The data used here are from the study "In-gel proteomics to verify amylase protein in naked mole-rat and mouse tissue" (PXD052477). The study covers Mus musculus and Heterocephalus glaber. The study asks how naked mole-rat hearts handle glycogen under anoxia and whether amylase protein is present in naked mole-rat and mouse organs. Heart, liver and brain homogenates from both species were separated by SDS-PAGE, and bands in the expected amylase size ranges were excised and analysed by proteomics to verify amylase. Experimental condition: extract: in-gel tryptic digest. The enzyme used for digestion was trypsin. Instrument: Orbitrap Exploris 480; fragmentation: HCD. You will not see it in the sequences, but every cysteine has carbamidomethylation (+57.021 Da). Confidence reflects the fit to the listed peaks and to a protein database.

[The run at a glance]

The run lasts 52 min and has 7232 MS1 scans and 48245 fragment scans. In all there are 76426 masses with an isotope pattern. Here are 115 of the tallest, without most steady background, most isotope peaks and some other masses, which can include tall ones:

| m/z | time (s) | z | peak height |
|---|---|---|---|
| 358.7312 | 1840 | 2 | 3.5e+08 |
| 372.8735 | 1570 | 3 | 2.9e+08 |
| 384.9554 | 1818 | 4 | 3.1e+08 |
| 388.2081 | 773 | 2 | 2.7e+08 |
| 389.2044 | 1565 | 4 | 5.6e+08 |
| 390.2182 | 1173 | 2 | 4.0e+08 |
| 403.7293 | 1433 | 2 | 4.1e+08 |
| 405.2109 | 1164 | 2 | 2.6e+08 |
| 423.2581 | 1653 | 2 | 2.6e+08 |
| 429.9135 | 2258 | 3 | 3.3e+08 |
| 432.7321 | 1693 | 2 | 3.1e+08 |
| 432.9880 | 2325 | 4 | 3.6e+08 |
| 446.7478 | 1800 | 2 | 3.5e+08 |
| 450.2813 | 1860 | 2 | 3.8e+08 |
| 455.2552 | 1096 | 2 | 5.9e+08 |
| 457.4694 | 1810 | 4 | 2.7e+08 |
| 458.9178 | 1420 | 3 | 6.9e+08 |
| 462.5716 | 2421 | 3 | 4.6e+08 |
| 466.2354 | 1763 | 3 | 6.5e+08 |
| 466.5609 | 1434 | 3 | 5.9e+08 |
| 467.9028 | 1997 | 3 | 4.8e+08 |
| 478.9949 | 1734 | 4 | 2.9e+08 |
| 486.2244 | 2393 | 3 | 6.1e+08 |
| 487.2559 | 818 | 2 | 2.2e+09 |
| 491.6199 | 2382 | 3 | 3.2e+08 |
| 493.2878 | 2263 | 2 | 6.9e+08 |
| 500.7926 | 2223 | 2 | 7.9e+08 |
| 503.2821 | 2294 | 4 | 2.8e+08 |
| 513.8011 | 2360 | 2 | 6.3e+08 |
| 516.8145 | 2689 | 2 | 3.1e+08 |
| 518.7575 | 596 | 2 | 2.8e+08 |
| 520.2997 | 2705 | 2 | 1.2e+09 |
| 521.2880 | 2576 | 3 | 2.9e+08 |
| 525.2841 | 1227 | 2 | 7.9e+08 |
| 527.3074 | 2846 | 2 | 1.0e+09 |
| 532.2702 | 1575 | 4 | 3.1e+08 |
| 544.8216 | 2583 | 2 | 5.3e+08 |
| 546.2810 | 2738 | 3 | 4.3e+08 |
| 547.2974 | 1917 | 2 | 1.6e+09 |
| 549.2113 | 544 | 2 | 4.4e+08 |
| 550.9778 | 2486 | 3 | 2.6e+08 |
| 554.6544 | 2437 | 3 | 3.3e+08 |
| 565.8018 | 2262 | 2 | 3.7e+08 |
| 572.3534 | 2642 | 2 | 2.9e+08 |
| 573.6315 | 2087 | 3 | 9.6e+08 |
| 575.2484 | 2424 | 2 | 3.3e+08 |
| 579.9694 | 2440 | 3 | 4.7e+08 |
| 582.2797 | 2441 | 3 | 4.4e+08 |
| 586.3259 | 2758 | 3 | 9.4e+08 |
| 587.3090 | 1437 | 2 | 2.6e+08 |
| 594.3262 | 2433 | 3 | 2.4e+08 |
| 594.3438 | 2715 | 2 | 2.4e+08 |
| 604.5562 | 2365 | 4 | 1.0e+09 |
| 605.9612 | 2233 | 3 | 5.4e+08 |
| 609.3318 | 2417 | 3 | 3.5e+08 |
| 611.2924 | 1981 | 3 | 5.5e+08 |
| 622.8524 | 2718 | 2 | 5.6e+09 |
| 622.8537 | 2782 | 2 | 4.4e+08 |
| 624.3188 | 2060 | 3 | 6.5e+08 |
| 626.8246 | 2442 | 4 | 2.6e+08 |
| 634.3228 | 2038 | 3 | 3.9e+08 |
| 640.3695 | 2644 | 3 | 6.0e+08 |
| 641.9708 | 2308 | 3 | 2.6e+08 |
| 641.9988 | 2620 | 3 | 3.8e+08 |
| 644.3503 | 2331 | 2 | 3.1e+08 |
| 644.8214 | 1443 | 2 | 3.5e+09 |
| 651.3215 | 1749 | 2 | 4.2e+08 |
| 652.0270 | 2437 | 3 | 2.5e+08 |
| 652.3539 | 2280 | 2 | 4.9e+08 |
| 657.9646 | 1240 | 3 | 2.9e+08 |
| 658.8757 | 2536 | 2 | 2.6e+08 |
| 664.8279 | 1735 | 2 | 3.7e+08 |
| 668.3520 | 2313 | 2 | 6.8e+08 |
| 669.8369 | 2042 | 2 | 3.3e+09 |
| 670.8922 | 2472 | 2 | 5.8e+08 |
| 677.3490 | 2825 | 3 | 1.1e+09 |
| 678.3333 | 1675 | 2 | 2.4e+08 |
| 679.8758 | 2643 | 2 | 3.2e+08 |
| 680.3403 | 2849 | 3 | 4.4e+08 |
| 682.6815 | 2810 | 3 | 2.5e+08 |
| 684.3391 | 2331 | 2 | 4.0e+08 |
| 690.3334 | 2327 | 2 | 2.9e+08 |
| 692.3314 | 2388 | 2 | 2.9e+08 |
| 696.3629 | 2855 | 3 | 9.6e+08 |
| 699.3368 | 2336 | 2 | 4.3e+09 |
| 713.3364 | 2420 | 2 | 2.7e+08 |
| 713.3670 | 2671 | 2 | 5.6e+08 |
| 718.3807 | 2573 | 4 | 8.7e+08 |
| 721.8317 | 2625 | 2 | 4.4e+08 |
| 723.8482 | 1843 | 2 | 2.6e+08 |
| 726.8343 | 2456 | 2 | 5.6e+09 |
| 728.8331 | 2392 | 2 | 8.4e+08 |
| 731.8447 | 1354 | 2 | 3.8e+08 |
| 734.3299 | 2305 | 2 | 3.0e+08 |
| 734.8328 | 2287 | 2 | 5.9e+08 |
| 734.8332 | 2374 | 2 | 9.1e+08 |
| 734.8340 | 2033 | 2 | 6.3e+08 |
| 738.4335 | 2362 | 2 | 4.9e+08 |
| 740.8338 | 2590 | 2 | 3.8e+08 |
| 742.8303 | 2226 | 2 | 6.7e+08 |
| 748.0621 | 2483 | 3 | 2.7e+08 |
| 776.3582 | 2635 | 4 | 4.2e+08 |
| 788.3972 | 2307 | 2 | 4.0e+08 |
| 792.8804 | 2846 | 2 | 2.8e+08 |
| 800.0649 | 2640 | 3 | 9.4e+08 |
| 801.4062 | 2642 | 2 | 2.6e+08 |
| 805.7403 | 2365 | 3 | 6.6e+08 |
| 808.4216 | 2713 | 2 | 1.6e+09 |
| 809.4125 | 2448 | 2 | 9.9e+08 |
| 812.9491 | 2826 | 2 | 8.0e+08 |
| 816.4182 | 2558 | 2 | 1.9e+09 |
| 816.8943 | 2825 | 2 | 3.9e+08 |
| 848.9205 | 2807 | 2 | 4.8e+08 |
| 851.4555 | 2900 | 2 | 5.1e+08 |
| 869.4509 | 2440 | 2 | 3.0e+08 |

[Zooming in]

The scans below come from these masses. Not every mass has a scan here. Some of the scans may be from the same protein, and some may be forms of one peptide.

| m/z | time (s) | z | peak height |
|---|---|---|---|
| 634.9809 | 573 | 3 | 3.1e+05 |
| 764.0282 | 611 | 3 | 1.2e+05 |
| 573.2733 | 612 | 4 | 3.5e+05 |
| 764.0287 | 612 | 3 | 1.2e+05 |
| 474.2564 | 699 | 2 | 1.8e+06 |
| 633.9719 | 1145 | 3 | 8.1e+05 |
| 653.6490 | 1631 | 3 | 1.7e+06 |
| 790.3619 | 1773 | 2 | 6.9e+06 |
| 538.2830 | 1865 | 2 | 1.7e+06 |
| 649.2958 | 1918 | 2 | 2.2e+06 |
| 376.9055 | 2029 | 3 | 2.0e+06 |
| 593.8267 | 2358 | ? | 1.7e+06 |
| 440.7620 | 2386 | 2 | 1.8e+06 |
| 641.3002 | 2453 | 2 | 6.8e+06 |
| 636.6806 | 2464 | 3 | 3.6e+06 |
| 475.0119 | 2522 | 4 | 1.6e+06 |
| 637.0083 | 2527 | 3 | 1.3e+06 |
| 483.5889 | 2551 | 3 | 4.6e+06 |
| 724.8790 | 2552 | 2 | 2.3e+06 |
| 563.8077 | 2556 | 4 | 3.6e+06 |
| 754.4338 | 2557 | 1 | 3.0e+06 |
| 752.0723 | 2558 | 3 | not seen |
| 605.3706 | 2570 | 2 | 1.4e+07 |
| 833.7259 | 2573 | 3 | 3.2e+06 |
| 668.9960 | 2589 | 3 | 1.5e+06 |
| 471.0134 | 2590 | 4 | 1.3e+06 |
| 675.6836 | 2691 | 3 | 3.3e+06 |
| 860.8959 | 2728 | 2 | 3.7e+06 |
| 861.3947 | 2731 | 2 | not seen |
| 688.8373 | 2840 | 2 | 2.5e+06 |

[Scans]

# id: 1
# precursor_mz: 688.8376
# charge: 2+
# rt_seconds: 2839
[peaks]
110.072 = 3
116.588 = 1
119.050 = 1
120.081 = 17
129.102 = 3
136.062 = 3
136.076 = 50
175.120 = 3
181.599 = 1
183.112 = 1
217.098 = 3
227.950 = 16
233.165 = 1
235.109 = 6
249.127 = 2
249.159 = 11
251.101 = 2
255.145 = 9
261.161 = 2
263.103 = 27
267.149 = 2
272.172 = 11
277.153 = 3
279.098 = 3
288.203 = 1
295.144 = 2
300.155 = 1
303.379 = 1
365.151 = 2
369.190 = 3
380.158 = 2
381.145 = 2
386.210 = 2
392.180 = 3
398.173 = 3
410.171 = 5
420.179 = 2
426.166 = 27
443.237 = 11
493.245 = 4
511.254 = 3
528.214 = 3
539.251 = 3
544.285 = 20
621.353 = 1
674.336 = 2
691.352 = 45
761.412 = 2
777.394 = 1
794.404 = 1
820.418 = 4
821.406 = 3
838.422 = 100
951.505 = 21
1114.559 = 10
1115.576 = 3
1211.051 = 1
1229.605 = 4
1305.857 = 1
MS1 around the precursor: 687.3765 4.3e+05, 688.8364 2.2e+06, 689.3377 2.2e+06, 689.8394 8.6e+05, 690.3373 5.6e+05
Interpretation: FDYIFFTGNPR
Certainty: 0.99
Assignments: 120.081 (Imm-F), 136.076 (Imm-Y), 175.120 (y1), 233.165 (internal IF-CO), 235.109 (a2), 249.159 (internal YI-CO), 251.101 (internal DY-CO), 255.145 (y2-NH3), 261.161 (internal IF), 263.103 (b2), 267.149 (internal FF-CO), 272.172 (y2), 277.153 (internal YI), 279.098 (internal DY), 295.144 (internal FF), 369.190 (y3-NH3), 386.210 (y3), 392.180 (internal DYI), 398.173 (a3), 426.166 (b3), 443.237 (y4), 511.254 (a4), 539.251 (b4), 544.285 (y5), 691.352 (y6), 820.418 (y7-H2O), 838.422 (y7), 951.505 (y8), 1114.559 (y9), 1229.605 (y10)

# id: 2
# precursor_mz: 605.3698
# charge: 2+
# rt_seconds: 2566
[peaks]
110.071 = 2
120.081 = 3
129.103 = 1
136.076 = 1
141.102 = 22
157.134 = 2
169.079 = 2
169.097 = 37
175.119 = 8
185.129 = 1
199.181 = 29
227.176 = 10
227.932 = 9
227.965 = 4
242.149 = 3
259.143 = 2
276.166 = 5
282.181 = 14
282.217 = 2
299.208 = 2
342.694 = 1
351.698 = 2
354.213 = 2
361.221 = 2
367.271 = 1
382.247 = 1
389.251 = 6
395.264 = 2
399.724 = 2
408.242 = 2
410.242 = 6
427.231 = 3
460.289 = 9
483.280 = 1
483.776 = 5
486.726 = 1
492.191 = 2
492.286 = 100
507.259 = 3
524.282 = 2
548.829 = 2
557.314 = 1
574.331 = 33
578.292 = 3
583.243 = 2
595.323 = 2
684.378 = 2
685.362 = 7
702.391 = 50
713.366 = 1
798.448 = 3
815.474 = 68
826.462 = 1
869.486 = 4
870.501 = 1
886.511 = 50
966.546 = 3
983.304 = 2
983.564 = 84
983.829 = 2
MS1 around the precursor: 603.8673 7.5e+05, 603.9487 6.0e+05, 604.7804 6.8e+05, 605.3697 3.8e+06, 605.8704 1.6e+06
Interpretation: LLPALQNAITR
Certainty: 0.99
Assignments: 141.102 (internal PA-CO), 157.134 (internal AL-CO), 169.097 (internal PA), 175.119 (y1), 185.129 (internal AL), 199.181 (a2), 227.176 (b2), 242.149 (internal LQ), 259.143 (y2-NH3), 276.166 (y2), 282.181 (internal LPA), 342.694 (y6-H2O^2+), 351.698 (y6^2+), 367.271 (a4), 389.251 (y3), 395.264 (b4), 399.724 (y7-NH3^2+), 408.242 (y7^2+), 410.242 (internal PALQ), 427.231 (internal ALQN), 460.289 (y4), 483.280 (y9-H2O^2+), 483.776 (y9-NH3^2+), 492.286 (y9^2+), 524.282 (internal PALQN), 548.829 (y10^2+), 574.331 (y5), 595.323 (internal PALQNA), 684.378 (y6-H2O), 685.362 (y6-NH3), 702.391 (y6), 798.448 (y7-NH3), 815.474 (y7), 869.486 (y8-NH3), 886.511 (y8), 966.546 (y9-NH3), 983.564 (y9)

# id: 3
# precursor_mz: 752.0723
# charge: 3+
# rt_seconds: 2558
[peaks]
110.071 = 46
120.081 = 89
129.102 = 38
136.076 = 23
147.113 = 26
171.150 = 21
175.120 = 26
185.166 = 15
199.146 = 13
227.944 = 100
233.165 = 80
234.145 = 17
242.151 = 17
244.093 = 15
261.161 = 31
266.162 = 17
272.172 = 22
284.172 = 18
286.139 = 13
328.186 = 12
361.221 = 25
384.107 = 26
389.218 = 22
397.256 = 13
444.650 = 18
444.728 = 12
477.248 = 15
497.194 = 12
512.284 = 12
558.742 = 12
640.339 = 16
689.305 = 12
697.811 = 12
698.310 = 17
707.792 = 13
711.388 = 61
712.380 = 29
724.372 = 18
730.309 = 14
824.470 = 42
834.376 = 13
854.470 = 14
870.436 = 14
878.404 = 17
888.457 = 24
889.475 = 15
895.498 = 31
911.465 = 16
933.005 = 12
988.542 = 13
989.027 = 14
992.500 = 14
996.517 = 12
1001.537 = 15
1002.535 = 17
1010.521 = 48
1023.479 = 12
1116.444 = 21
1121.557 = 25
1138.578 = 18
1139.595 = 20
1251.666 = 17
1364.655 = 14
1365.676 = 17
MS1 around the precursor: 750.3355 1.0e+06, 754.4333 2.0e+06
Interpretation: FLQENKQLLQDALAQDLHK selected as M+2
Certainty: 0.90
Assignments: 110.071 (Imm-H), 120.081 (Imm-F), 129.102 (y1-H2O), 147.113 (y1), 233.165 (a2), 242.151 (internal LQ), 244.093 (internal EN), 261.161 (b2), 266.162 (y2-H2O), 284.172 (y2), 361.221 (a3), 389.218 (b3), 397.256 (y3), 444.728 (b7^2+), 512.284 (y4), 640.339 (y5), 711.388 (y6), 824.470 (y7), 870.436 (b7-H2O), 888.457 (b7), 895.498 (y8), 992.500 (y9-H2O), 996.517 (y17^2+), 1001.537 (b8), 1002.535 (b8 isotope), 1010.521 (y9), 1121.557 (y10-NH3), 1138.578 (y10), 1251.666 (y11)

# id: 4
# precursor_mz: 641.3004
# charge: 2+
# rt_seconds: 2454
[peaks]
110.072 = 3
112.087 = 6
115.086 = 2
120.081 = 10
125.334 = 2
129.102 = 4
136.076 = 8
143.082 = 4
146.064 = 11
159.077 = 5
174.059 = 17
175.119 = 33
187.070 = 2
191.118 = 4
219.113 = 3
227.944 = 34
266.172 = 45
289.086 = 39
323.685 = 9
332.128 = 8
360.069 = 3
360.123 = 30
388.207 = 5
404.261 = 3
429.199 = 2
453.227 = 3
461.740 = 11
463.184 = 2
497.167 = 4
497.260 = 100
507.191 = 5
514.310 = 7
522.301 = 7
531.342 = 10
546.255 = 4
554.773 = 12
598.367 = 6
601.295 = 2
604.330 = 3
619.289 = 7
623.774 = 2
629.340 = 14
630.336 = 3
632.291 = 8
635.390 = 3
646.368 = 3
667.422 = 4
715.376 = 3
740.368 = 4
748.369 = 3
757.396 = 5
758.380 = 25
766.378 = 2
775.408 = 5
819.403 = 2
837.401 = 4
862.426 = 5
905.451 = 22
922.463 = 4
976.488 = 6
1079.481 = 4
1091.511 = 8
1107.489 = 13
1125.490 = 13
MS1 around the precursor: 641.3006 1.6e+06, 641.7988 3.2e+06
Interpretation: (ac)-MDAFEDTVRR
Certainty: 0.99
Assignments: 112.087 (Imm-R-NH3), 120.081 (Imm-F), 146.064 (a1), 159.077 (internal DA-CO), 174.059 (b1), 175.119 (y1), 187.070 (internal DA), 191.118 (internal AF-CO), 219.113 (internal AF), 289.086 (b2), 323.685 (y5^2+), 332.128 (a3), 360.123 (b3), 388.207 (y6^2+), 453.227 (y7-NH3^2+), 461.740 (y7^2+), 463.184 (internal DAFE), 497.260 (y8^2+), 507.191 (b4), 514.310 (y4-NH3), 531.342 (y4), 546.255 (y9-NH3^2+), 554.773 (y9^2+), 629.340 (y5-NH3), 632.291 (precursor-H2O^2+), 646.368 (y5), 757.396 (y6-H2O), 758.380 (y6-NH3), 775.408 (y6), 905.451 (y7-NH3), 976.488 (y8-NH3), 1079.481 (a9), 1091.511 (y9-NH3), 1107.489 (b9)

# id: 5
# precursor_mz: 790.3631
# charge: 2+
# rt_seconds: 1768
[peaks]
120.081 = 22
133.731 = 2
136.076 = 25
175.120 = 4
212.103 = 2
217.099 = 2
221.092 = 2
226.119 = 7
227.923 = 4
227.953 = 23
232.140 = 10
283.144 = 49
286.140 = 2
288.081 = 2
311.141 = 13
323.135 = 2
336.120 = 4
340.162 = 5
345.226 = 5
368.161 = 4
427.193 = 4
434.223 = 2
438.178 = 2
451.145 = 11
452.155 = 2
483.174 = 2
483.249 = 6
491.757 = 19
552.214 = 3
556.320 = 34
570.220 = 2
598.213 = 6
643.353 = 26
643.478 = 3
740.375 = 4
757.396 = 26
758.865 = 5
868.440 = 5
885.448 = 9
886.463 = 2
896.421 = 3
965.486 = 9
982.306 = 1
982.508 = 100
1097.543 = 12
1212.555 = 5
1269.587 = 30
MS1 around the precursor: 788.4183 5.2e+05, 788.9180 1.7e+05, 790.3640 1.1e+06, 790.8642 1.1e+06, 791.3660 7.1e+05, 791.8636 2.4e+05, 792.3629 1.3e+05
Interpretation: FYGDDPQNSPNLGR
Certainty: 0.99
Assignments: 120.081 (Imm-F), 136.076 (Imm-Y), 175.120 (y1), 212.103 (internal PN), 221.092 (internal YG), 226.119 (internal PQ), 232.140 (y2), 283.144 (a2), 288.081 (internal GDD), 311.141 (b2), 336.120 (internal YGD), 340.162 (a3), 345.226 (y3), 368.161 (b3), 427.193 (internal PQNS), 434.223 (y8-H2O^2+), 451.145 (internal YGDD), 483.249 (y9-NH3^2+), 491.757 (y9^2+), 556.320 (y5), 570.220 (a5), 598.213 (b5), 643.353 (y6), 740.375 (y7-NH3), 757.396 (y7), 868.440 (y8-NH3), 885.448 (y8), 965.486 (y9-NH3), 982.508 (y9), 1097.543 (y10), 1212.555 (y11), 1269.587 (y12)

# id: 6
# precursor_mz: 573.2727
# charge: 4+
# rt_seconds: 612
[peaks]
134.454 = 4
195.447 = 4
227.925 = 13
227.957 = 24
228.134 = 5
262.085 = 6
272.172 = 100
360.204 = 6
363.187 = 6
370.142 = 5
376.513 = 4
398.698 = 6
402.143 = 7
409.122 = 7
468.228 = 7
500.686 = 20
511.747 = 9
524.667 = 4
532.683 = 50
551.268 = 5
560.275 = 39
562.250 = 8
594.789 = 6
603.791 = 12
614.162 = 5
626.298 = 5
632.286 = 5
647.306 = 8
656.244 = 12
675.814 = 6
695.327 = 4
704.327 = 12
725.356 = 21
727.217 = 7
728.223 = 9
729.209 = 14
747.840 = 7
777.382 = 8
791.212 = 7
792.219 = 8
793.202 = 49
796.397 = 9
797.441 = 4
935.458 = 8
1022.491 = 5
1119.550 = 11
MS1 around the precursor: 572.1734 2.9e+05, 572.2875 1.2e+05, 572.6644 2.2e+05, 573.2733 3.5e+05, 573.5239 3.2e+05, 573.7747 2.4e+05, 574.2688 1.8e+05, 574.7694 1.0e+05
Interpretation: VQRPEDASGGSSPSGTSKSDANR
Certainty: 0.99
Assignments: 228.134 (b2), 360.204 (y3), 363.187 (b6^2+), 398.698 (b7^2+), 468.228 (y9^2+), 511.747 (y10^2+), 551.268 (y11-H2O^2+), 560.275 (y11^2+), 562.250 (y5), 594.789 (y12-H2O^2+), 603.791 (y12^2+), 647.306 (y13^2+), 675.814 (y14^2+), 695.327 (y15-H2O^2+), 704.327 (y15^2+), 725.356 (b6), 747.840 (y16^2+), 777.382 (y7), 796.397 (b7), 935.458 (y9), 1022.491 (y10), 1119.550 (y11)

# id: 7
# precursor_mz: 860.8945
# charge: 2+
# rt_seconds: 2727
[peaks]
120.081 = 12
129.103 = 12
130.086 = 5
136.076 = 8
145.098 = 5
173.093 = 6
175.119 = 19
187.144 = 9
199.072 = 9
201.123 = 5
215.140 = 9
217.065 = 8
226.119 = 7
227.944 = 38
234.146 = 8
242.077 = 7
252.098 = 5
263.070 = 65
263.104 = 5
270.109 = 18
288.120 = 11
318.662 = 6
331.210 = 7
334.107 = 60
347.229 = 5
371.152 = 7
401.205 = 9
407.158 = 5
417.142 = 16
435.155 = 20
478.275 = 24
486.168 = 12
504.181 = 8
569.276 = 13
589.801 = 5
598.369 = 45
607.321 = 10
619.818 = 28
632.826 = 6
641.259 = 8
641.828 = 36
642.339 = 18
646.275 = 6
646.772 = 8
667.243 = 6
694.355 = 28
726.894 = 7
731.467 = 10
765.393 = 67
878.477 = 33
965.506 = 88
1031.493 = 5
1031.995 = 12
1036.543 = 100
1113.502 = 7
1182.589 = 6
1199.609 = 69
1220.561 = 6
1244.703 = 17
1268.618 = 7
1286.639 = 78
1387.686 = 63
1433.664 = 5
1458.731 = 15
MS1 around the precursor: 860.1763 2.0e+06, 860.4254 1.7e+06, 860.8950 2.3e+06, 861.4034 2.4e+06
Interpretation: M(ox)DATSYASIASEFGVR
Certainty: 0.99
Assignments: 120.081 (Imm-F), 136.076 (Imm-Y), 145.098 (internal AT-CO), 173.093 (internal AT), 175.119 (y1), 199.072 (b2-CH4SO), 201.123 (internal SI), 263.070 (b2), 270.109 (b3-CH4SO), 288.120 (internal DAT), 331.210 (y3), 334.107 (b3), 401.205 (internal IASE), 407.158 (a4), 417.142 (b4-H2O), 435.155 (b4), 478.275 (y4), 504.181 (b5-H2O), 607.321 (y5), 667.243 (b6-H2O), 694.355 (y6), 765.393 (y7), 878.477 (y8), 965.506 (y9), 1036.543 (y10), 1182.589 (y11-NH3), 1199.609 (y11), 1268.618 (y12-H2O), 1286.639 (y12), 1387.686 (y13), 1458.731 (y14)

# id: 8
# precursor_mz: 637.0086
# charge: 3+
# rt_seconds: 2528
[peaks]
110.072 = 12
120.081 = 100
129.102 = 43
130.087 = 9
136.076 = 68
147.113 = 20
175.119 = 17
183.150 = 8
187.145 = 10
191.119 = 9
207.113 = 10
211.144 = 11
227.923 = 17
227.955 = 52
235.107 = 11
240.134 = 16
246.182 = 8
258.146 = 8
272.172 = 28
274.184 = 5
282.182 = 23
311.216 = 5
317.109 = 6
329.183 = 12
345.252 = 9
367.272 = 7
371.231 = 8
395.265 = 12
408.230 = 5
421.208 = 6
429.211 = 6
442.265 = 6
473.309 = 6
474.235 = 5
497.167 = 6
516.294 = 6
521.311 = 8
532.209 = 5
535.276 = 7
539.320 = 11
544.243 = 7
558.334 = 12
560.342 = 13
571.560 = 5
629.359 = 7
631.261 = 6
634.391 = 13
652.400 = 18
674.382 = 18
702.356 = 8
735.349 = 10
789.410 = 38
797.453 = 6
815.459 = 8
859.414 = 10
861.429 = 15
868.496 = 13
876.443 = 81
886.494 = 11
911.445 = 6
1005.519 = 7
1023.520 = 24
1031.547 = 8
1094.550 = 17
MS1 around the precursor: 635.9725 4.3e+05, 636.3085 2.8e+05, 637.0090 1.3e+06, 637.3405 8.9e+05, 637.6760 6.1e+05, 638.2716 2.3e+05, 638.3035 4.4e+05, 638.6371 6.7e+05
Interpretation: EKPLALYAFSN(deam)NSQVVK
Certainty: 0.90
Other contenders: EKPLALYAFSNN(deam)SQVVK 0.05
Assignments, taking the likeliest candidate: 120.081 (Imm-F), 129.102 (y1-H2O), 130.087 (y1-NH3), 136.076 (Imm-Y), 147.113 (y1), 183.150 (internal PL-CO), 207.113 (internal YA-CO), 211.144 (internal PL), 235.107 (internal YA), 240.134 (b2-H2O), 246.182 (y2), 258.146 (b2), 282.182 (internal PLA), 317.109 (internal SN(deam)N), 329.183 (y6-NH3^2+), 345.252 (y3), 395.265 (internal PLAL), 429.211 (internal NSQV), 473.309 (y4), 521.311 (b5-H2O), 539.320 (b5), 558.334 (internal PLALY), 560.342 (y5), 634.391 (b6-H2O), 652.400 (b6), 674.382 (y6), 789.410 (y7), 797.453 (b7-H2O), 815.459 (b7), 859.414 (y8-NH3), 868.496 (b8-H2O), 876.443 (y8), 886.494 (b8), 1023.520 (y9), 1094.550 (y10)

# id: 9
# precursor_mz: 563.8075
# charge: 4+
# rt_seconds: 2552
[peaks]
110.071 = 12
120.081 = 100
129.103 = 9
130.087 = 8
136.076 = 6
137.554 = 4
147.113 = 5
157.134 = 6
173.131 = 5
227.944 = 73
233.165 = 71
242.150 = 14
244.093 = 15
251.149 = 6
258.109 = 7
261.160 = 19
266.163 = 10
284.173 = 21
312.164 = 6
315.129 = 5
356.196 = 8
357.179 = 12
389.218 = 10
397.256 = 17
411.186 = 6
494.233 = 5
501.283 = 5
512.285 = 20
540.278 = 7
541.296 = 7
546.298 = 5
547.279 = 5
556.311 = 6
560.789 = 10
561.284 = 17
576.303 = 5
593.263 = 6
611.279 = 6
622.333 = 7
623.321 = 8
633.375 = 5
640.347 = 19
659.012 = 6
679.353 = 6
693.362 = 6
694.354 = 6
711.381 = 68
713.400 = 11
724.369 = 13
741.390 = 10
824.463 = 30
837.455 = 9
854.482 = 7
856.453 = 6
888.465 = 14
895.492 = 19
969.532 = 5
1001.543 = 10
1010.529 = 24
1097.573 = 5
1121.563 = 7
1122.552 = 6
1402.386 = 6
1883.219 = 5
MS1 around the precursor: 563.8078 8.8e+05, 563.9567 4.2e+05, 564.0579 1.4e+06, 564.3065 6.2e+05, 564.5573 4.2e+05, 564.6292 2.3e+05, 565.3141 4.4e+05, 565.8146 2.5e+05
Interpretation: FLQENKQLLQDALAQDLHK
Certainty: 0.99
Assignments: 110.071 (Imm-H), 120.081 (Imm-F), 129.103 (y1-H2O), 130.087 (y1-NH3), 147.113 (y1), 233.165 (a2), 242.150 (internal LQ), 244.093 (internal EN), 251.149 (internal LH), 258.109 (internal QE), 261.160 (b2), 266.163 (y2-H2O), 284.173 (y2), 312.164 (y5-NH3^2+), 315.129 (internal QDA), 356.196 (y6^2+), 357.179 (internal LQD), 389.218 (b3), 397.256 (y3), 512.285 (y4), 560.789 (y10-H2O^2+), 561.284 (y10-NH3^2+), 622.333 (y5-H2O), 623.321 (y5-NH3), 640.347 (y5), 679.353 (b11^2+), 693.362 (y6-H2O), 694.354 (y6-NH3), 711.381 (y6), 824.463 (y7), 888.465 (b7), 895.492 (y8), 1001.543 (b8), 1010.529 (y9), 1121.563 (y10-NH3)

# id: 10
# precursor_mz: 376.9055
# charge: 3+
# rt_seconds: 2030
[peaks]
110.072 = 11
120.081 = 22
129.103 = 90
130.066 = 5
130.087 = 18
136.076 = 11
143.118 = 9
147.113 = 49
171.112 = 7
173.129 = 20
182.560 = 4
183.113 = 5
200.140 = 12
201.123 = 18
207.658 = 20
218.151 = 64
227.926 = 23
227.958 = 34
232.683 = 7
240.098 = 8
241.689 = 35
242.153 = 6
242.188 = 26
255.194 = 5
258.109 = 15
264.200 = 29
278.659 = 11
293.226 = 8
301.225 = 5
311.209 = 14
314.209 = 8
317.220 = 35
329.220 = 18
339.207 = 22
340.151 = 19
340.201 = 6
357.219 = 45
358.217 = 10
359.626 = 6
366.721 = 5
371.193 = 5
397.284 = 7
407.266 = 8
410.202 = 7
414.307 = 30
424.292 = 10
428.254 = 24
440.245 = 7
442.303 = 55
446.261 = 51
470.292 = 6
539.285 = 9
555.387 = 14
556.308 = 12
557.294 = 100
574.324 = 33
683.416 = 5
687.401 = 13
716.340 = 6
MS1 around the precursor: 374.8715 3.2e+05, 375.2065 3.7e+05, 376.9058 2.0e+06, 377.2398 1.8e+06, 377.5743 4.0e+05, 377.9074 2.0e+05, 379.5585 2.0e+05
Interpretation: LKSIIQEVAK
Certainty: 0.99
Assignments: 129.103 (y1-H2O), 130.087 (y1-NH3), 143.118 (internal VA-CO), 147.113 (y1), 171.112 (internal VA), 200.140 (y2-H2O), 201.123 (y2-NH3), 218.151 (y2), 240.098 (internal QE-H2O), 242.153 (internal IQ), 242.188 (b2), 258.109 (internal QE), 278.659 (y5-H2O^2+), 301.225 (a3), 311.209 (b3-H2O), 314.209 (internal SII), 317.220 (y3), 329.220 (b3), 371.193 (internal IQE), 414.307 (a4), 424.292 (b4-H2O), 428.254 (y4-H2O), 442.303 (b4), 446.261 (y4), 555.387 (b5), 556.308 (y5-H2O), 557.294 (y5-NH3), 574.324 (y5), 687.401 (y6)

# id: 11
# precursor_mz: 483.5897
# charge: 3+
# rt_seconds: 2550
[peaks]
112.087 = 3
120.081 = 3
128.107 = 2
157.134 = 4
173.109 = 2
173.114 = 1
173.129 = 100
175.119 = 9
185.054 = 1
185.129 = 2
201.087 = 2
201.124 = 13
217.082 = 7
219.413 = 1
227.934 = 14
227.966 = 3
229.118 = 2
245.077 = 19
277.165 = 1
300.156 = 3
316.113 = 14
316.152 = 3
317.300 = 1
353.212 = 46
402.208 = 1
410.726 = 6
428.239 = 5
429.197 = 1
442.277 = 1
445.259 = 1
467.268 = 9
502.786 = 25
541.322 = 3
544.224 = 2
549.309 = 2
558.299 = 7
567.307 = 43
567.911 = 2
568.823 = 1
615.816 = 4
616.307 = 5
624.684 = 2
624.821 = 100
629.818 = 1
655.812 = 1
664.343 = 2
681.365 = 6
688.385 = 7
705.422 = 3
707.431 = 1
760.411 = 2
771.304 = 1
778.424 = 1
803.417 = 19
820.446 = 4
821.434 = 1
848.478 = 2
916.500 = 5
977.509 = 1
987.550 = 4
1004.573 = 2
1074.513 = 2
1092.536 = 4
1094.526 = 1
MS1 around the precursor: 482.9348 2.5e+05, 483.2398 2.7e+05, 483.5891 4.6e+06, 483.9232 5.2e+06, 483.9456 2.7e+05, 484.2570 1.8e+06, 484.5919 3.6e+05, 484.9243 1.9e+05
Interpretation: SLDEAIDFINRR
Certainty: 0.99
Assignments: 112.087 (Imm-R-NH3), 120.081 (Imm-F), 157.134 (internal AI-CO), 173.129 (a2), 175.119 (y1), 185.129 (internal AI), 201.087 (internal EA), 201.124 (b2), 217.082 (internal DE-CO), 229.118 (internal LD), 245.077 (internal DE), 300.156 (internal AID), 316.113 (internal DEA), 316.152 (b3), 353.212 (y5^2+), 402.208 (y6-NH3^2+), 410.726 (y6^2+), 428.239 (y3-NH3), 429.197 (internal LDEA), 445.259 (y3), 467.268 (y7^2+), 502.786 (y8^2+), 541.322 (y4-NH3), 558.299 (y9-H2O^2+), 567.307 (y9^2+), 615.816 (y10-H2O^2+), 616.307 (y10-NH3^2+), 624.821 (y10^2+), 681.365 (y11^2+), 688.385 (y5-NH3), 705.422 (y5), 803.417 (y6-NH3), 820.446 (y6), 916.500 (y7-NH3), 987.550 (y8-NH3), 1004.573 (y8)

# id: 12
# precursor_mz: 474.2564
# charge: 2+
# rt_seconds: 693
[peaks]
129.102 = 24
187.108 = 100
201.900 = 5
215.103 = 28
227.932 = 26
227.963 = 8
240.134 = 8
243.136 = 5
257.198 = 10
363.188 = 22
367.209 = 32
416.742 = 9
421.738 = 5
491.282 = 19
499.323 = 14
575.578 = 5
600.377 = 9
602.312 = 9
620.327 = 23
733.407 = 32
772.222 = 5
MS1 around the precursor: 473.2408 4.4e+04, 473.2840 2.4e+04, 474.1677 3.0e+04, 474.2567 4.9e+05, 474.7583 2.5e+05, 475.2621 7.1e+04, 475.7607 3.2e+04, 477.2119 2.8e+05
Interpretation: DVLEKKTD
Certainty: 0.95
Assignments: 187.108 (a2), 215.103 (b2), 243.136 (internal LE), 257.198 (internal KK), 363.188 (y3), 367.209 (y6^2+), 416.742 (y7^2+), 491.282 (y4), 499.323 (internal LEKK), 602.312 (y5-H2O), 620.327 (y5), 733.407 (y6)

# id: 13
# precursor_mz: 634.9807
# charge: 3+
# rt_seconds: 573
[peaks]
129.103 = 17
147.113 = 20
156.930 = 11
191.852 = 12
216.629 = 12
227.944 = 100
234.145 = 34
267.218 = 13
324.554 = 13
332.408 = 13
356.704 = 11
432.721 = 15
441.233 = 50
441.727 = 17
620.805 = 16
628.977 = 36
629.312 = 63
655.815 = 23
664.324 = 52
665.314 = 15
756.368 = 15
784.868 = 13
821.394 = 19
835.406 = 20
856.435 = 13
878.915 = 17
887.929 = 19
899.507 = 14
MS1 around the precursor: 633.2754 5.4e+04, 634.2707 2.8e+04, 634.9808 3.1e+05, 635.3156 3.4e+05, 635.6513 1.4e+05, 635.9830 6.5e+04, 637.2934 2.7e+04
Interpretation: RVQRPEDASGGSSPSGTSK
Certainty: 0.90
Assignments: 129.103 (y1-H2O), 147.113 (y1), 234.145 (y2), 432.721 (b7-NH3^2+), 441.233 (b7^2+), 620.805 (b12^2+), 628.977 (precursor-H2O^3+), 629.312 (precursor-H2O^3+ isotope), 664.324 (b13^2+), 756.368 (b15^2+), 784.868 (b16^2+), 835.406 (b17^2+), 878.915 (b18^2+)

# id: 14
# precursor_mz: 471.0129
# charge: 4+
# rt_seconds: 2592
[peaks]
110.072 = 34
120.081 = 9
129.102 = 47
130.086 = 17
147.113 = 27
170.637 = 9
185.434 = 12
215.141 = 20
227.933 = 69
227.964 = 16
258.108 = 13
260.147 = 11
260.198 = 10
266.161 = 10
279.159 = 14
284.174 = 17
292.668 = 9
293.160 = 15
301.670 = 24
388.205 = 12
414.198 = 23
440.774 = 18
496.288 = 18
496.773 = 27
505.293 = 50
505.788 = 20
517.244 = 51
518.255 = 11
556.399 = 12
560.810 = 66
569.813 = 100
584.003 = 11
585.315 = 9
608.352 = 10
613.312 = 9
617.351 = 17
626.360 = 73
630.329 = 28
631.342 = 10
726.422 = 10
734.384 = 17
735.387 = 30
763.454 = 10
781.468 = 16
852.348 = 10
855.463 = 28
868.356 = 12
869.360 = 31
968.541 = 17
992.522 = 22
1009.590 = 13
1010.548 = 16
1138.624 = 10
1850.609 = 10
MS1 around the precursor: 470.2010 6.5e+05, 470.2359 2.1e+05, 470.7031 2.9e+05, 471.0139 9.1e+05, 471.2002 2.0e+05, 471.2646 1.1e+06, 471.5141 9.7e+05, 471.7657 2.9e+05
Interpretation: MKQEILEEVVRELHK
Certainty: 0.99
Assignments: 110.072 (Imm-H), 129.102 (y1-H2O), 130.086 (y1-NH3), 147.113 (y1), 258.108 (internal QE), 260.147 (b2), 266.161 (y2-H2O), 284.174 (y2), 388.205 (b3), 440.774 (y7^2+), 496.288 (y8-H2O^2+), 496.773 (y8-NH3^2+), 505.293 (y8^2+), 517.244 (b4), 560.810 (y9-H2O^2+), 569.813 (y9^2+), 584.003 (y14^3+), 613.312 (b5-NH3), 617.351 (y10-H2O^2+), 626.360 (y10^2+), 630.329 (b5), 734.384 (b12-NH3^2+), 763.454 (y6-H2O), 781.468 (y6), 1009.590 (y8), 1138.624 (y9)

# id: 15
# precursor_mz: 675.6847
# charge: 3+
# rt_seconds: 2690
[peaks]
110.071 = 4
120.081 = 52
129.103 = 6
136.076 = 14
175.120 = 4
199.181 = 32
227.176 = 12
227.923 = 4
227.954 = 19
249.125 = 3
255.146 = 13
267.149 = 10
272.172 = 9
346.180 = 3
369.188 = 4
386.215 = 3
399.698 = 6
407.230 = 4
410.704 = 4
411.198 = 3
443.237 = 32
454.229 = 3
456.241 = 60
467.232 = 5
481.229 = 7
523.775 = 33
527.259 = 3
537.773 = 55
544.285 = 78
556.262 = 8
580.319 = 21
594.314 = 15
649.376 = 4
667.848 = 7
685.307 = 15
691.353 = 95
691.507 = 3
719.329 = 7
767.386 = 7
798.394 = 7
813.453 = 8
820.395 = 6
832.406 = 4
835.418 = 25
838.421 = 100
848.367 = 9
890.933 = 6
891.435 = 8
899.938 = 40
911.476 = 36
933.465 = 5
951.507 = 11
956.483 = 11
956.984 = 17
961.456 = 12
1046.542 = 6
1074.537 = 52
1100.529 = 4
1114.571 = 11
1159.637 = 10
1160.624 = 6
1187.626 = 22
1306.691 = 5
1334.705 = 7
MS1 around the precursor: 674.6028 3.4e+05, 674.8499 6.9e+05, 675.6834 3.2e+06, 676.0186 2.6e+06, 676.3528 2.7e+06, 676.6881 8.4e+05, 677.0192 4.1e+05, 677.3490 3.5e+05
Relative to scan 1, this peptide measures about 648.37 Da heavier. Recurring here: that scan's y2, y3, y4, y5, y6, y7, y8 and y9. Shifted by that mass: that scan's b2 to 911.476 (b7 here), b3 to 1074.537 (b8 here), b4 to 1187.626 (b9 here).
Interpretation: LLEHRFDYIFFTGNPR
Certainty: 0.99
Assignments: 110.071 (Imm-H), 120.081 (Imm-F), 136.076 (Imm-Y), 175.120 (y1), 199.181 (a2), 227.176 (b2), 249.125 (internal FT), 255.146 (y2-NH3), 272.172 (y2), 346.180 (y6^2+), 369.188 (y3-NH3), 386.215 (y3), 411.198 (y7-NH3^2+), 443.237 (y4), 456.241 (b7^2+), 527.259 (y5-NH3), 537.773 (b8^2+), 544.285 (y5), 556.262 (internal HRFD), 594.314 (b9^2+), 649.376 (b5), 667.848 (b10^2+), 691.353 (y6), 835.418 (y13^2+), 838.421 (y7), 890.933 (y14-H2O^2+), 891.435 (y14-H2O^2+ isotope), 899.938 (y14^2+), 911.476 (b7), 951.507 (y8), 956.483 (y15^2+), 956.984 (y15^2+ isotope), 1046.542 (a8), 1074.537 (b8), 1114.571 (y9), 1187.626 (b9)

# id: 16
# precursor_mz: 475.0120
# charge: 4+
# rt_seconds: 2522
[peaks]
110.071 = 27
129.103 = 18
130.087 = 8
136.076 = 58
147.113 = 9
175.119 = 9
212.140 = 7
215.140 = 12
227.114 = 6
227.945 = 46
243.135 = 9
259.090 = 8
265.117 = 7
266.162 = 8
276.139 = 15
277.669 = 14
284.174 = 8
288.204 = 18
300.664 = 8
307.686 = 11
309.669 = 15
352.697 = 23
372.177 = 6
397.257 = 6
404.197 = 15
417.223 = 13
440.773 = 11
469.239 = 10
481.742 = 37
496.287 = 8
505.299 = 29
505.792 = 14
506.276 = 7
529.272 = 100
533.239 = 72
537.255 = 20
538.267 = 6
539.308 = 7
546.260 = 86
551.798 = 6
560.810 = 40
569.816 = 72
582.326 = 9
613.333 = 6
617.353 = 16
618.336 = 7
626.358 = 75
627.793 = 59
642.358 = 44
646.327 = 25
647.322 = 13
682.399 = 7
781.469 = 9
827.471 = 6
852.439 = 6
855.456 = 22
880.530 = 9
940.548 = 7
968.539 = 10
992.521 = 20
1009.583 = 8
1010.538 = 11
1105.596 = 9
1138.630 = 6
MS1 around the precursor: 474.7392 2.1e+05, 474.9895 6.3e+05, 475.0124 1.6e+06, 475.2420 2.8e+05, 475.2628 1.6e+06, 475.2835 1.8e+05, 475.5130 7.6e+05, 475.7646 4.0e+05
Against scan 14, this peptide measures about 16.00 Da heavier. Recurring here: that scan's y2, y6, y7^2+, y8, y8^2+, y9, y9^2+ and y10^2+. Moved by the same mass: scan 14's b2 to 276.139, b3 to 404.197, b4 to 533.239, b5 to 646.327.
Interpretation: M(ox)KQEILEEVVRELHK
Certainty: 0.99
Assignments: 110.071 (Imm-H), 129.103 (y1-H2O), 130.087 (y1-NH3), 147.113 (y1), 212.140 (b2-CH4SO), 266.162 (y2-H2O), 276.139 (b2), 284.174 (y2), 372.177 (internal LEE), 397.257 (y3), 404.197 (b3), 440.773 (y7^2+), 469.239 (b4-CH4SO), 496.287 (y8-H2O^2+), 505.299 (y8^2+), 533.239 (b4), 560.810 (y9-H2O^2+), 569.816 (y9^2+), 582.326 (b5-CH4SO), 617.353 (y10-H2O^2+), 626.358 (y10^2+), 646.327 (b5), 682.399 (y5), 781.469 (y6), 880.530 (y7), 1009.583 (y8), 1138.630 (y9)

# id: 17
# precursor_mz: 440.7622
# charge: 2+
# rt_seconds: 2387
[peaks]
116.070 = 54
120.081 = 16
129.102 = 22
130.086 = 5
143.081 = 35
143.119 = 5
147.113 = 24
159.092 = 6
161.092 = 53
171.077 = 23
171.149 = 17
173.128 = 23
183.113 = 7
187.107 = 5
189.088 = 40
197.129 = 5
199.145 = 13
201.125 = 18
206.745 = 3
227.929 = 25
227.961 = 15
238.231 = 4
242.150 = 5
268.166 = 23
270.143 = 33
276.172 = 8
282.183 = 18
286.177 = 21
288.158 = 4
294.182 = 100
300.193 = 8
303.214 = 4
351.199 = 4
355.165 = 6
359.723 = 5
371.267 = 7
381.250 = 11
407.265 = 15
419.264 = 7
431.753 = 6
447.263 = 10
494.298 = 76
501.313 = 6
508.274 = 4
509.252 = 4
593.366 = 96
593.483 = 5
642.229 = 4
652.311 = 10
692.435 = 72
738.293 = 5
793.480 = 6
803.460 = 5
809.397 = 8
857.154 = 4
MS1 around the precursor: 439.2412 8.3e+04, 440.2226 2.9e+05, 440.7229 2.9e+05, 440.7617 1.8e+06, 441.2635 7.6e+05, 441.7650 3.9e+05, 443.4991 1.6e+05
Interpretation: STVVSIFK
Certainty: 0.99
Assignments: 120.081 (Imm-F), 129.102 (y1-H2O), 130.086 (y1-NH3), 147.113 (y1), 161.092 (a2), 171.077 (b2-H2O), 171.149 (internal VV-CO), 173.128 (internal TV-CO), 183.113 (internal TV-H2O), 187.107 (internal VS), 189.088 (b2), 199.145 (internal VV), 201.125 (internal TV), 268.166 (internal VVS-H2O), 270.143 (b3-H2O), 276.172 (y2-H2O), 282.183 (internal TVV-H2O), 286.177 (internal VVS), 288.158 (b3), 294.182 (y2), 300.193 (internal TVV), 407.265 (y3), 431.753 (precursor-H2O^2+), 447.263 (internal VSIF), 494.298 (y4), 593.366 (y5), 692.435 (y6), 793.480 (y7)

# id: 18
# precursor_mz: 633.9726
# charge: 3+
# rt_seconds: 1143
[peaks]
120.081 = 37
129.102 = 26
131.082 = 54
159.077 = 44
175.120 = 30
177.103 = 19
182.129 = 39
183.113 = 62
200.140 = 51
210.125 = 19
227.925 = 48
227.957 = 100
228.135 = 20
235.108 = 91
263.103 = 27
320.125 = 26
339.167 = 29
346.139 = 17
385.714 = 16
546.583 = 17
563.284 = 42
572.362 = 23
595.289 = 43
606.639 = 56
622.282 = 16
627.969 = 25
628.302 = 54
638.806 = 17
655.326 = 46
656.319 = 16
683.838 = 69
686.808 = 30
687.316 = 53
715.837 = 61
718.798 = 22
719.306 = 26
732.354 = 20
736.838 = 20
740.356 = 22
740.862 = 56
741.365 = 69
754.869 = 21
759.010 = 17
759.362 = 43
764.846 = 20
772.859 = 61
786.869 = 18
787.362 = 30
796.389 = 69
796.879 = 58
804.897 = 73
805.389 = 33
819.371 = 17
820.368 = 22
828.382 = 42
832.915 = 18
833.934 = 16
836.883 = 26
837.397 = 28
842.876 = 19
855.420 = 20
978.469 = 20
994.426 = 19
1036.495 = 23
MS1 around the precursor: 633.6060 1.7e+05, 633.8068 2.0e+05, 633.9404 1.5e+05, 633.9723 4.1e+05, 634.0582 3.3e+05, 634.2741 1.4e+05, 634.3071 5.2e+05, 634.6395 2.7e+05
Interpretation: QVQNGPSPEEM(ox)DIQRR
Certainty: 0.99
Assignments: 175.120 (y1), 200.140 (a2), 210.125 (b2-H2O), 228.135 (b2), 339.167 (b3-NH3), 563.284 (y9-CH4SO^2+), 572.362 (y4), 595.289 (y9^2+), 627.969 (precursor-H2O^3+), 628.302 (precursor-NH3^3+), 638.806 (y10^2+), 655.326 (y11-CH4SO^2+), 683.838 (y12-CH4SO^2+), 687.316 (y11^2+), 715.837 (y12^2+), 740.862 (y13-CH4SO^2+), 741.365 (y13-CH4SO^2+ isotope), 772.859 (y13^2+), 828.382 (y14-NH3^2+), 836.883 (y14^2+)

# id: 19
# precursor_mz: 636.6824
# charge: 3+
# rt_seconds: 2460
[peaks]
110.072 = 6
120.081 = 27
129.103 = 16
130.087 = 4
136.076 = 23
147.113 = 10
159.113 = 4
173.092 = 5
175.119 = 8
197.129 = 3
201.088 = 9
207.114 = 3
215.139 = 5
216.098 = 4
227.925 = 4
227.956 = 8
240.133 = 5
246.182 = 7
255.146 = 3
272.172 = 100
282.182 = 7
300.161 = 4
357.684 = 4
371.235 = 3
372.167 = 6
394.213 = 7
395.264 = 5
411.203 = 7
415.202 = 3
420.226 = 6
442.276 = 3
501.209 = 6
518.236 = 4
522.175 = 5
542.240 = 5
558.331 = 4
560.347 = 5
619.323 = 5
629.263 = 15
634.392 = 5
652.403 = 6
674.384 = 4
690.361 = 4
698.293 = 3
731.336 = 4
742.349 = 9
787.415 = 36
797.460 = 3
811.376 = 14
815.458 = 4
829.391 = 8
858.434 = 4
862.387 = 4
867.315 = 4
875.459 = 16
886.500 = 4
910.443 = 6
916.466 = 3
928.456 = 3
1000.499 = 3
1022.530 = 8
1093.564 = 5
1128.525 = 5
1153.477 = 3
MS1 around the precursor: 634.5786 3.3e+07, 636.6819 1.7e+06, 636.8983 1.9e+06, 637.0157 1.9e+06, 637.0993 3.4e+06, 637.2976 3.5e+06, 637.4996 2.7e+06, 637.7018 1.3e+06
Relative to scan 8, the neutral mass is about 0.98 Da lighter. Shared peaks include that scan's b6, b8, y1, y2, y5 and y6. Moved by the same mass: scan 8's y8 to 875.459, y9 to 1022.530, y10 to 1093.564.
Interpretation: EKPLALYAFSNNSQVVK
Certainty: 0.99
Assignments: 120.081 (Imm-F), 129.103 (y1-H2O), 130.087 (y1-NH3), 136.076 (Imm-Y), 147.113 (y1), 240.133 (b2-H2O), 246.182 (y2), 282.182 (internal PLA), 395.264 (internal PLAL), 558.331 (internal PLALY), 560.347 (y5), 634.392 (b6-H2O), 652.403 (b6), 674.384 (y6), 797.460 (b7-H2O), 858.434 (y8-NH3), 875.459 (y8), 886.500 (b8), 1022.530 (y9), 1093.564 (y10)

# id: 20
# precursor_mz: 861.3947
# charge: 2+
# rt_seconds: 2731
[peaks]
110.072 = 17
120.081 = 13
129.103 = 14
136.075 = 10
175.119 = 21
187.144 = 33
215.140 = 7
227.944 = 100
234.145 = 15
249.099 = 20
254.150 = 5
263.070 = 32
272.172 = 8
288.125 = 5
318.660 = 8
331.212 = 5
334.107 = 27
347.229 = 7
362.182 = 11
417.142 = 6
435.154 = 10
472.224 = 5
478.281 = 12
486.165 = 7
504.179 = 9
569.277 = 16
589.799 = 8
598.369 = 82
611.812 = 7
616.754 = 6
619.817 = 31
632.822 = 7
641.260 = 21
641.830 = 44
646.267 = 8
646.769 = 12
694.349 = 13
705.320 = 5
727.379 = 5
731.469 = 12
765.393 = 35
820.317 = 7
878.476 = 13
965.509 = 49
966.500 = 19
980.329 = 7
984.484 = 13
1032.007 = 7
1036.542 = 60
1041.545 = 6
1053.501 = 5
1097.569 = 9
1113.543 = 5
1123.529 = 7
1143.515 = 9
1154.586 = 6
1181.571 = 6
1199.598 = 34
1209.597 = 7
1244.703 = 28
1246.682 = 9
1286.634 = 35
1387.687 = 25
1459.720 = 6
Interpretation: M(ox)DATSYASIASEFGVR selected as M+1
Certainty: 0.90
Assignments: 120.081 (Imm-F), 136.075 (Imm-Y), 175.119 (y1), 263.070 (b2), 331.212 (y3), 334.107 (b3), 417.142 (b4-H2O), 435.154 (b4), 478.281 (y4), 504.179 (b5-H2O), 694.349 (y6), 765.393 (y7), 878.476 (y8), 965.509 (y9), 1036.542 (y10), 1199.598 (y11), 1286.634 (y12), 1387.687 (y13)

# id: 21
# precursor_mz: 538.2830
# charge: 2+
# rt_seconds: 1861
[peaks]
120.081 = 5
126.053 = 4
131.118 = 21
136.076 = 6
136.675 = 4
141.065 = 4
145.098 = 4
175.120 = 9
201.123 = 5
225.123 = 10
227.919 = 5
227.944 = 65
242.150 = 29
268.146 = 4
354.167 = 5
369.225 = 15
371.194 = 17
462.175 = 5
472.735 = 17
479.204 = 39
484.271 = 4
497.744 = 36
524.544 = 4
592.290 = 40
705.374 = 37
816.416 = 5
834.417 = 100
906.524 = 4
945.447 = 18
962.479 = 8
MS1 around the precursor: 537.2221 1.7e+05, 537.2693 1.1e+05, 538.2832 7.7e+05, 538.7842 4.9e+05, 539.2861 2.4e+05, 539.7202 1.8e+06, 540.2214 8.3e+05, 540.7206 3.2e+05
Interpretation: LQELLSCGR
Certainty: 0.99
Assignments: 175.120 (y1), 201.123 (internal LS), 225.123 (b2-NH3), 242.150 (b2), 354.167 (b3-NH3), 371.194 (b3), 462.175 (y4-NH3), 472.735 (y8-H2O^2+), 479.204 (y4), 592.290 (y5), 705.374 (y6), 834.417 (y7), 945.447 (y8-NH3), 962.479 (y8)

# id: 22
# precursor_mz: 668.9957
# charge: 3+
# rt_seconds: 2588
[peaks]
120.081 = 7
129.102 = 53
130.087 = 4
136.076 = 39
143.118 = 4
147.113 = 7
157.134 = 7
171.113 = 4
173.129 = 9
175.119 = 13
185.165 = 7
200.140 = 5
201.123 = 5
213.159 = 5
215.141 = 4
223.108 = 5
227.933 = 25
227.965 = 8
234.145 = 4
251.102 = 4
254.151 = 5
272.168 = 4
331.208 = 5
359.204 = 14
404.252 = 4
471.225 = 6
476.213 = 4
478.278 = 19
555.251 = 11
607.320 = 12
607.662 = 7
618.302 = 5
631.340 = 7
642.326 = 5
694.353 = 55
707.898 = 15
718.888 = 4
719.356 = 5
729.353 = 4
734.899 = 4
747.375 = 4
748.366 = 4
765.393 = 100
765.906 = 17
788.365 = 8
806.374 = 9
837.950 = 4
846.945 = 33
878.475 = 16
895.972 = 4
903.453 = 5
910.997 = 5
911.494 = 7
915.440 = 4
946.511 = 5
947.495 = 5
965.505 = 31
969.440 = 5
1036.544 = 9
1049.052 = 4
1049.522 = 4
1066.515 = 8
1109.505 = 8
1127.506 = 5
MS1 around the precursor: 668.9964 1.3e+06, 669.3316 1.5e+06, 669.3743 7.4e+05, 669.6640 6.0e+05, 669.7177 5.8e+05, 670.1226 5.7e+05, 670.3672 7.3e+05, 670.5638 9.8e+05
Relative to scan 7, this peptide measures about 284.19 Da heavier. Shared peaks include that scan's y3, y4, y5, y6, y7, y8, y9 and y10.
Interpretation: VGKM(ox)DATSYASIASEFGVR
Certainty: 0.99
Assignments: 120.081 (Imm-F), 129.102 (a2), 136.076 (Imm-Y), 173.129 (internal SI-CO), 175.119 (y1), 201.123 (internal SI), 223.108 (internal SY-CO), 251.102 (internal SY), 331.208 (y3), 476.213 (b9-H2O^2+), 478.278 (y4), 555.251 (b11-H2O^2+), 607.320 (y5), 694.353 (y6), 747.375 (y7-H2O), 748.366 (y7-NH3), 765.393 (y7), 788.365 (b8-H2O), 806.374 (b8), 878.475 (y8), 947.495 (y9-H2O), 965.505 (y9), 969.440 (b9), 1036.544 (y10), 1109.505 (b11-H2O), 1127.506 (b11)

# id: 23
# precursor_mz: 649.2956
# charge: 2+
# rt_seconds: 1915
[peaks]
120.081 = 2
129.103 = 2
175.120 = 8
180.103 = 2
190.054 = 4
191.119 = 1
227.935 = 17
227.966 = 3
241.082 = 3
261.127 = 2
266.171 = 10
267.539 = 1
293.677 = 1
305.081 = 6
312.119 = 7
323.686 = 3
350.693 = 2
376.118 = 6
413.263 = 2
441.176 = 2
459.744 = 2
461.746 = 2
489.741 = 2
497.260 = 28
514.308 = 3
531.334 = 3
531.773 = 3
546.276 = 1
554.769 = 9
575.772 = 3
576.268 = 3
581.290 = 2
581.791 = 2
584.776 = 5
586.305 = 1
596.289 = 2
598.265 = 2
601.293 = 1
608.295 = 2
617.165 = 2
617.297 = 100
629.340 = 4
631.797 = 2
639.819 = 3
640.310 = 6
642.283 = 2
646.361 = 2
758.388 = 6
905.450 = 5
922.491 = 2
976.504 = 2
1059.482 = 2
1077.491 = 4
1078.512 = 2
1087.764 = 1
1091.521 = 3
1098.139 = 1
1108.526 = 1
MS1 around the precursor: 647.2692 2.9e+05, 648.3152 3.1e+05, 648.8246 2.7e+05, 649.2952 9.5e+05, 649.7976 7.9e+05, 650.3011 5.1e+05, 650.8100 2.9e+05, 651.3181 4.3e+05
Against scan 4, this peptide measures about 15.99 Da heavier. Recurring here: scan 4's y1, y4, y5, y5^2+, y7^2+, y8^2+ and y9^2+. Shifted by that mass: that scan's b1 to 190.054, b2 to 305.081, b3 to 376.118.
Interpretation: (ac)-M(ox)DAFEDTVRR
Certainty: 0.99
Assignments: 120.081 (Imm-F), 175.120 (y1), 190.054 (b1), 241.082 (b2-CH4SO), 305.081 (b2), 312.119 (b3-CH4SO), 323.686 (y5^2+), 376.118 (b3), 413.263 (y3-NH3), 461.746 (y7^2+), 497.260 (y8^2+), 514.308 (y4-NH3), 531.334 (y4), 554.769 (y9^2+), 617.297 (precursor-CH4SO^2+), 629.340 (y5-NH3), 646.361 (y5), 758.388 (y6-NH3), 905.450 (y7-NH3), 922.491 (y7), 1059.482 (b9-CH4SO), 1091.521 (y9-NH3), 1108.526 (y9)

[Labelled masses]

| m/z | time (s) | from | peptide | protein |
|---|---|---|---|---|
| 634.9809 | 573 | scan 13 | RVQRPEDASGGSSPSGTSK | Evl |
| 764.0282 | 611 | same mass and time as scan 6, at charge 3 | VQRPEDASGGSSPSGTSKSDANR | Evl |
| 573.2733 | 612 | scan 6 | VQRPEDASGGSSPSGTSKSDANR | Evl |
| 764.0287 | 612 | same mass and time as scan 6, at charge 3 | VQRPEDASGGSSPSGTSKSDANR | Evl |
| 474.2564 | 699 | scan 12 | DVLEKKTD | TMX3 |
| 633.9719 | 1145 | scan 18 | QVQNGPSPEEM(ox)DIQRR | Evl |
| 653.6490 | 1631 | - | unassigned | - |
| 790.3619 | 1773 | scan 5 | FYGDDPQNSPNLGR | ALDH3B1 |
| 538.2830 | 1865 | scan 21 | LQELLSCGR | ALDH3B1 |
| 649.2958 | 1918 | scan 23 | (ac)-M(ox)DAFEDTVRR | ALDH3B1 |
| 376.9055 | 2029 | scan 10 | LKSIIQEVAK | TMX3 |
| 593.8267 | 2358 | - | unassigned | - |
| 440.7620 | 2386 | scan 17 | STVVSIFK | TMX3 |
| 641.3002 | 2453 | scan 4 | (ac)-MDAFEDTVRR | ALDH3B1 |
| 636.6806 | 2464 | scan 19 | EKPLALYAFSNNSQVVK | ALDH3B1 |
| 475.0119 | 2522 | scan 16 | M(ox)KQEILEEVVRELHK | Evl |
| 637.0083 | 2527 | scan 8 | EKPLALYAFSN(deam)NSQVVK (site uncertain) | ALDH3B1 |
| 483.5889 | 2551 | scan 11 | SLDEAIDFINRR | ALDH3B1 |
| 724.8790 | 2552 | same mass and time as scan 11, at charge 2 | SLDEAIDFINRR | ALDH3B1 |
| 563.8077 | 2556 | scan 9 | FLQENKQLLQDALAQDLHK | ALDH3B1 |
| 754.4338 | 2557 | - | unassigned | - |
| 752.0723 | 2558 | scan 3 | FLQENKQLLQDALAQDLHK selected as M+2 | ALDH3B1 |
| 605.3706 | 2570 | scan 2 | LLPALQNAITR | ALDH3B1 |
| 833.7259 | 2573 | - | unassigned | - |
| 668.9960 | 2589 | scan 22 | VGKM(ox)DATSYASIASEFGVR | TMX3 |
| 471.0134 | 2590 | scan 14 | MKQEILEEVVRELHK | Evl |
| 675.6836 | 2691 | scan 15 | LLEHRFDYIFFTGNPR | ALDH3B1 |
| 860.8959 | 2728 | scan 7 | M(ox)DATSYASIASEFGVR | TMX3 |
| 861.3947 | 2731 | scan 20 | M(ox)DATSYASIASEFGVR selected as M+1 | TMX3 |
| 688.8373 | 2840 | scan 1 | FDYIFFTGNPR | ALDH3B1 |

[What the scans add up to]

- Scans 1, 2, 3, 4, 5, 8, 9, 11, 15, 19, 21 and 23: 9 peptides of Aldehyde dehydrogenase (ALDH3B1, G5BTV8, Heterocephalus glaber). These scans cover residues 1-10, 36-54, 176-191, 260-284, 294-302 and 347-375 of its 468 residues.
- Scans 6, 13, 14, 16 and 18: 4 peptides of Ena/VASP-like protein (Evl, P70429, Mus musculus). These scans cover residues 124-139, 232-255 and 381-395 of its 414 residues.
- Scans 7, 10, 12, 17, 20 and 22: 5 peptides of Protein disulfide-isomerase TMX3 (TMX3, A0A0P6JVY9, Heterocephalus glaber). These scans cover residues 85-103, 272-281, 371-378 and 454-461 of its 461 residues.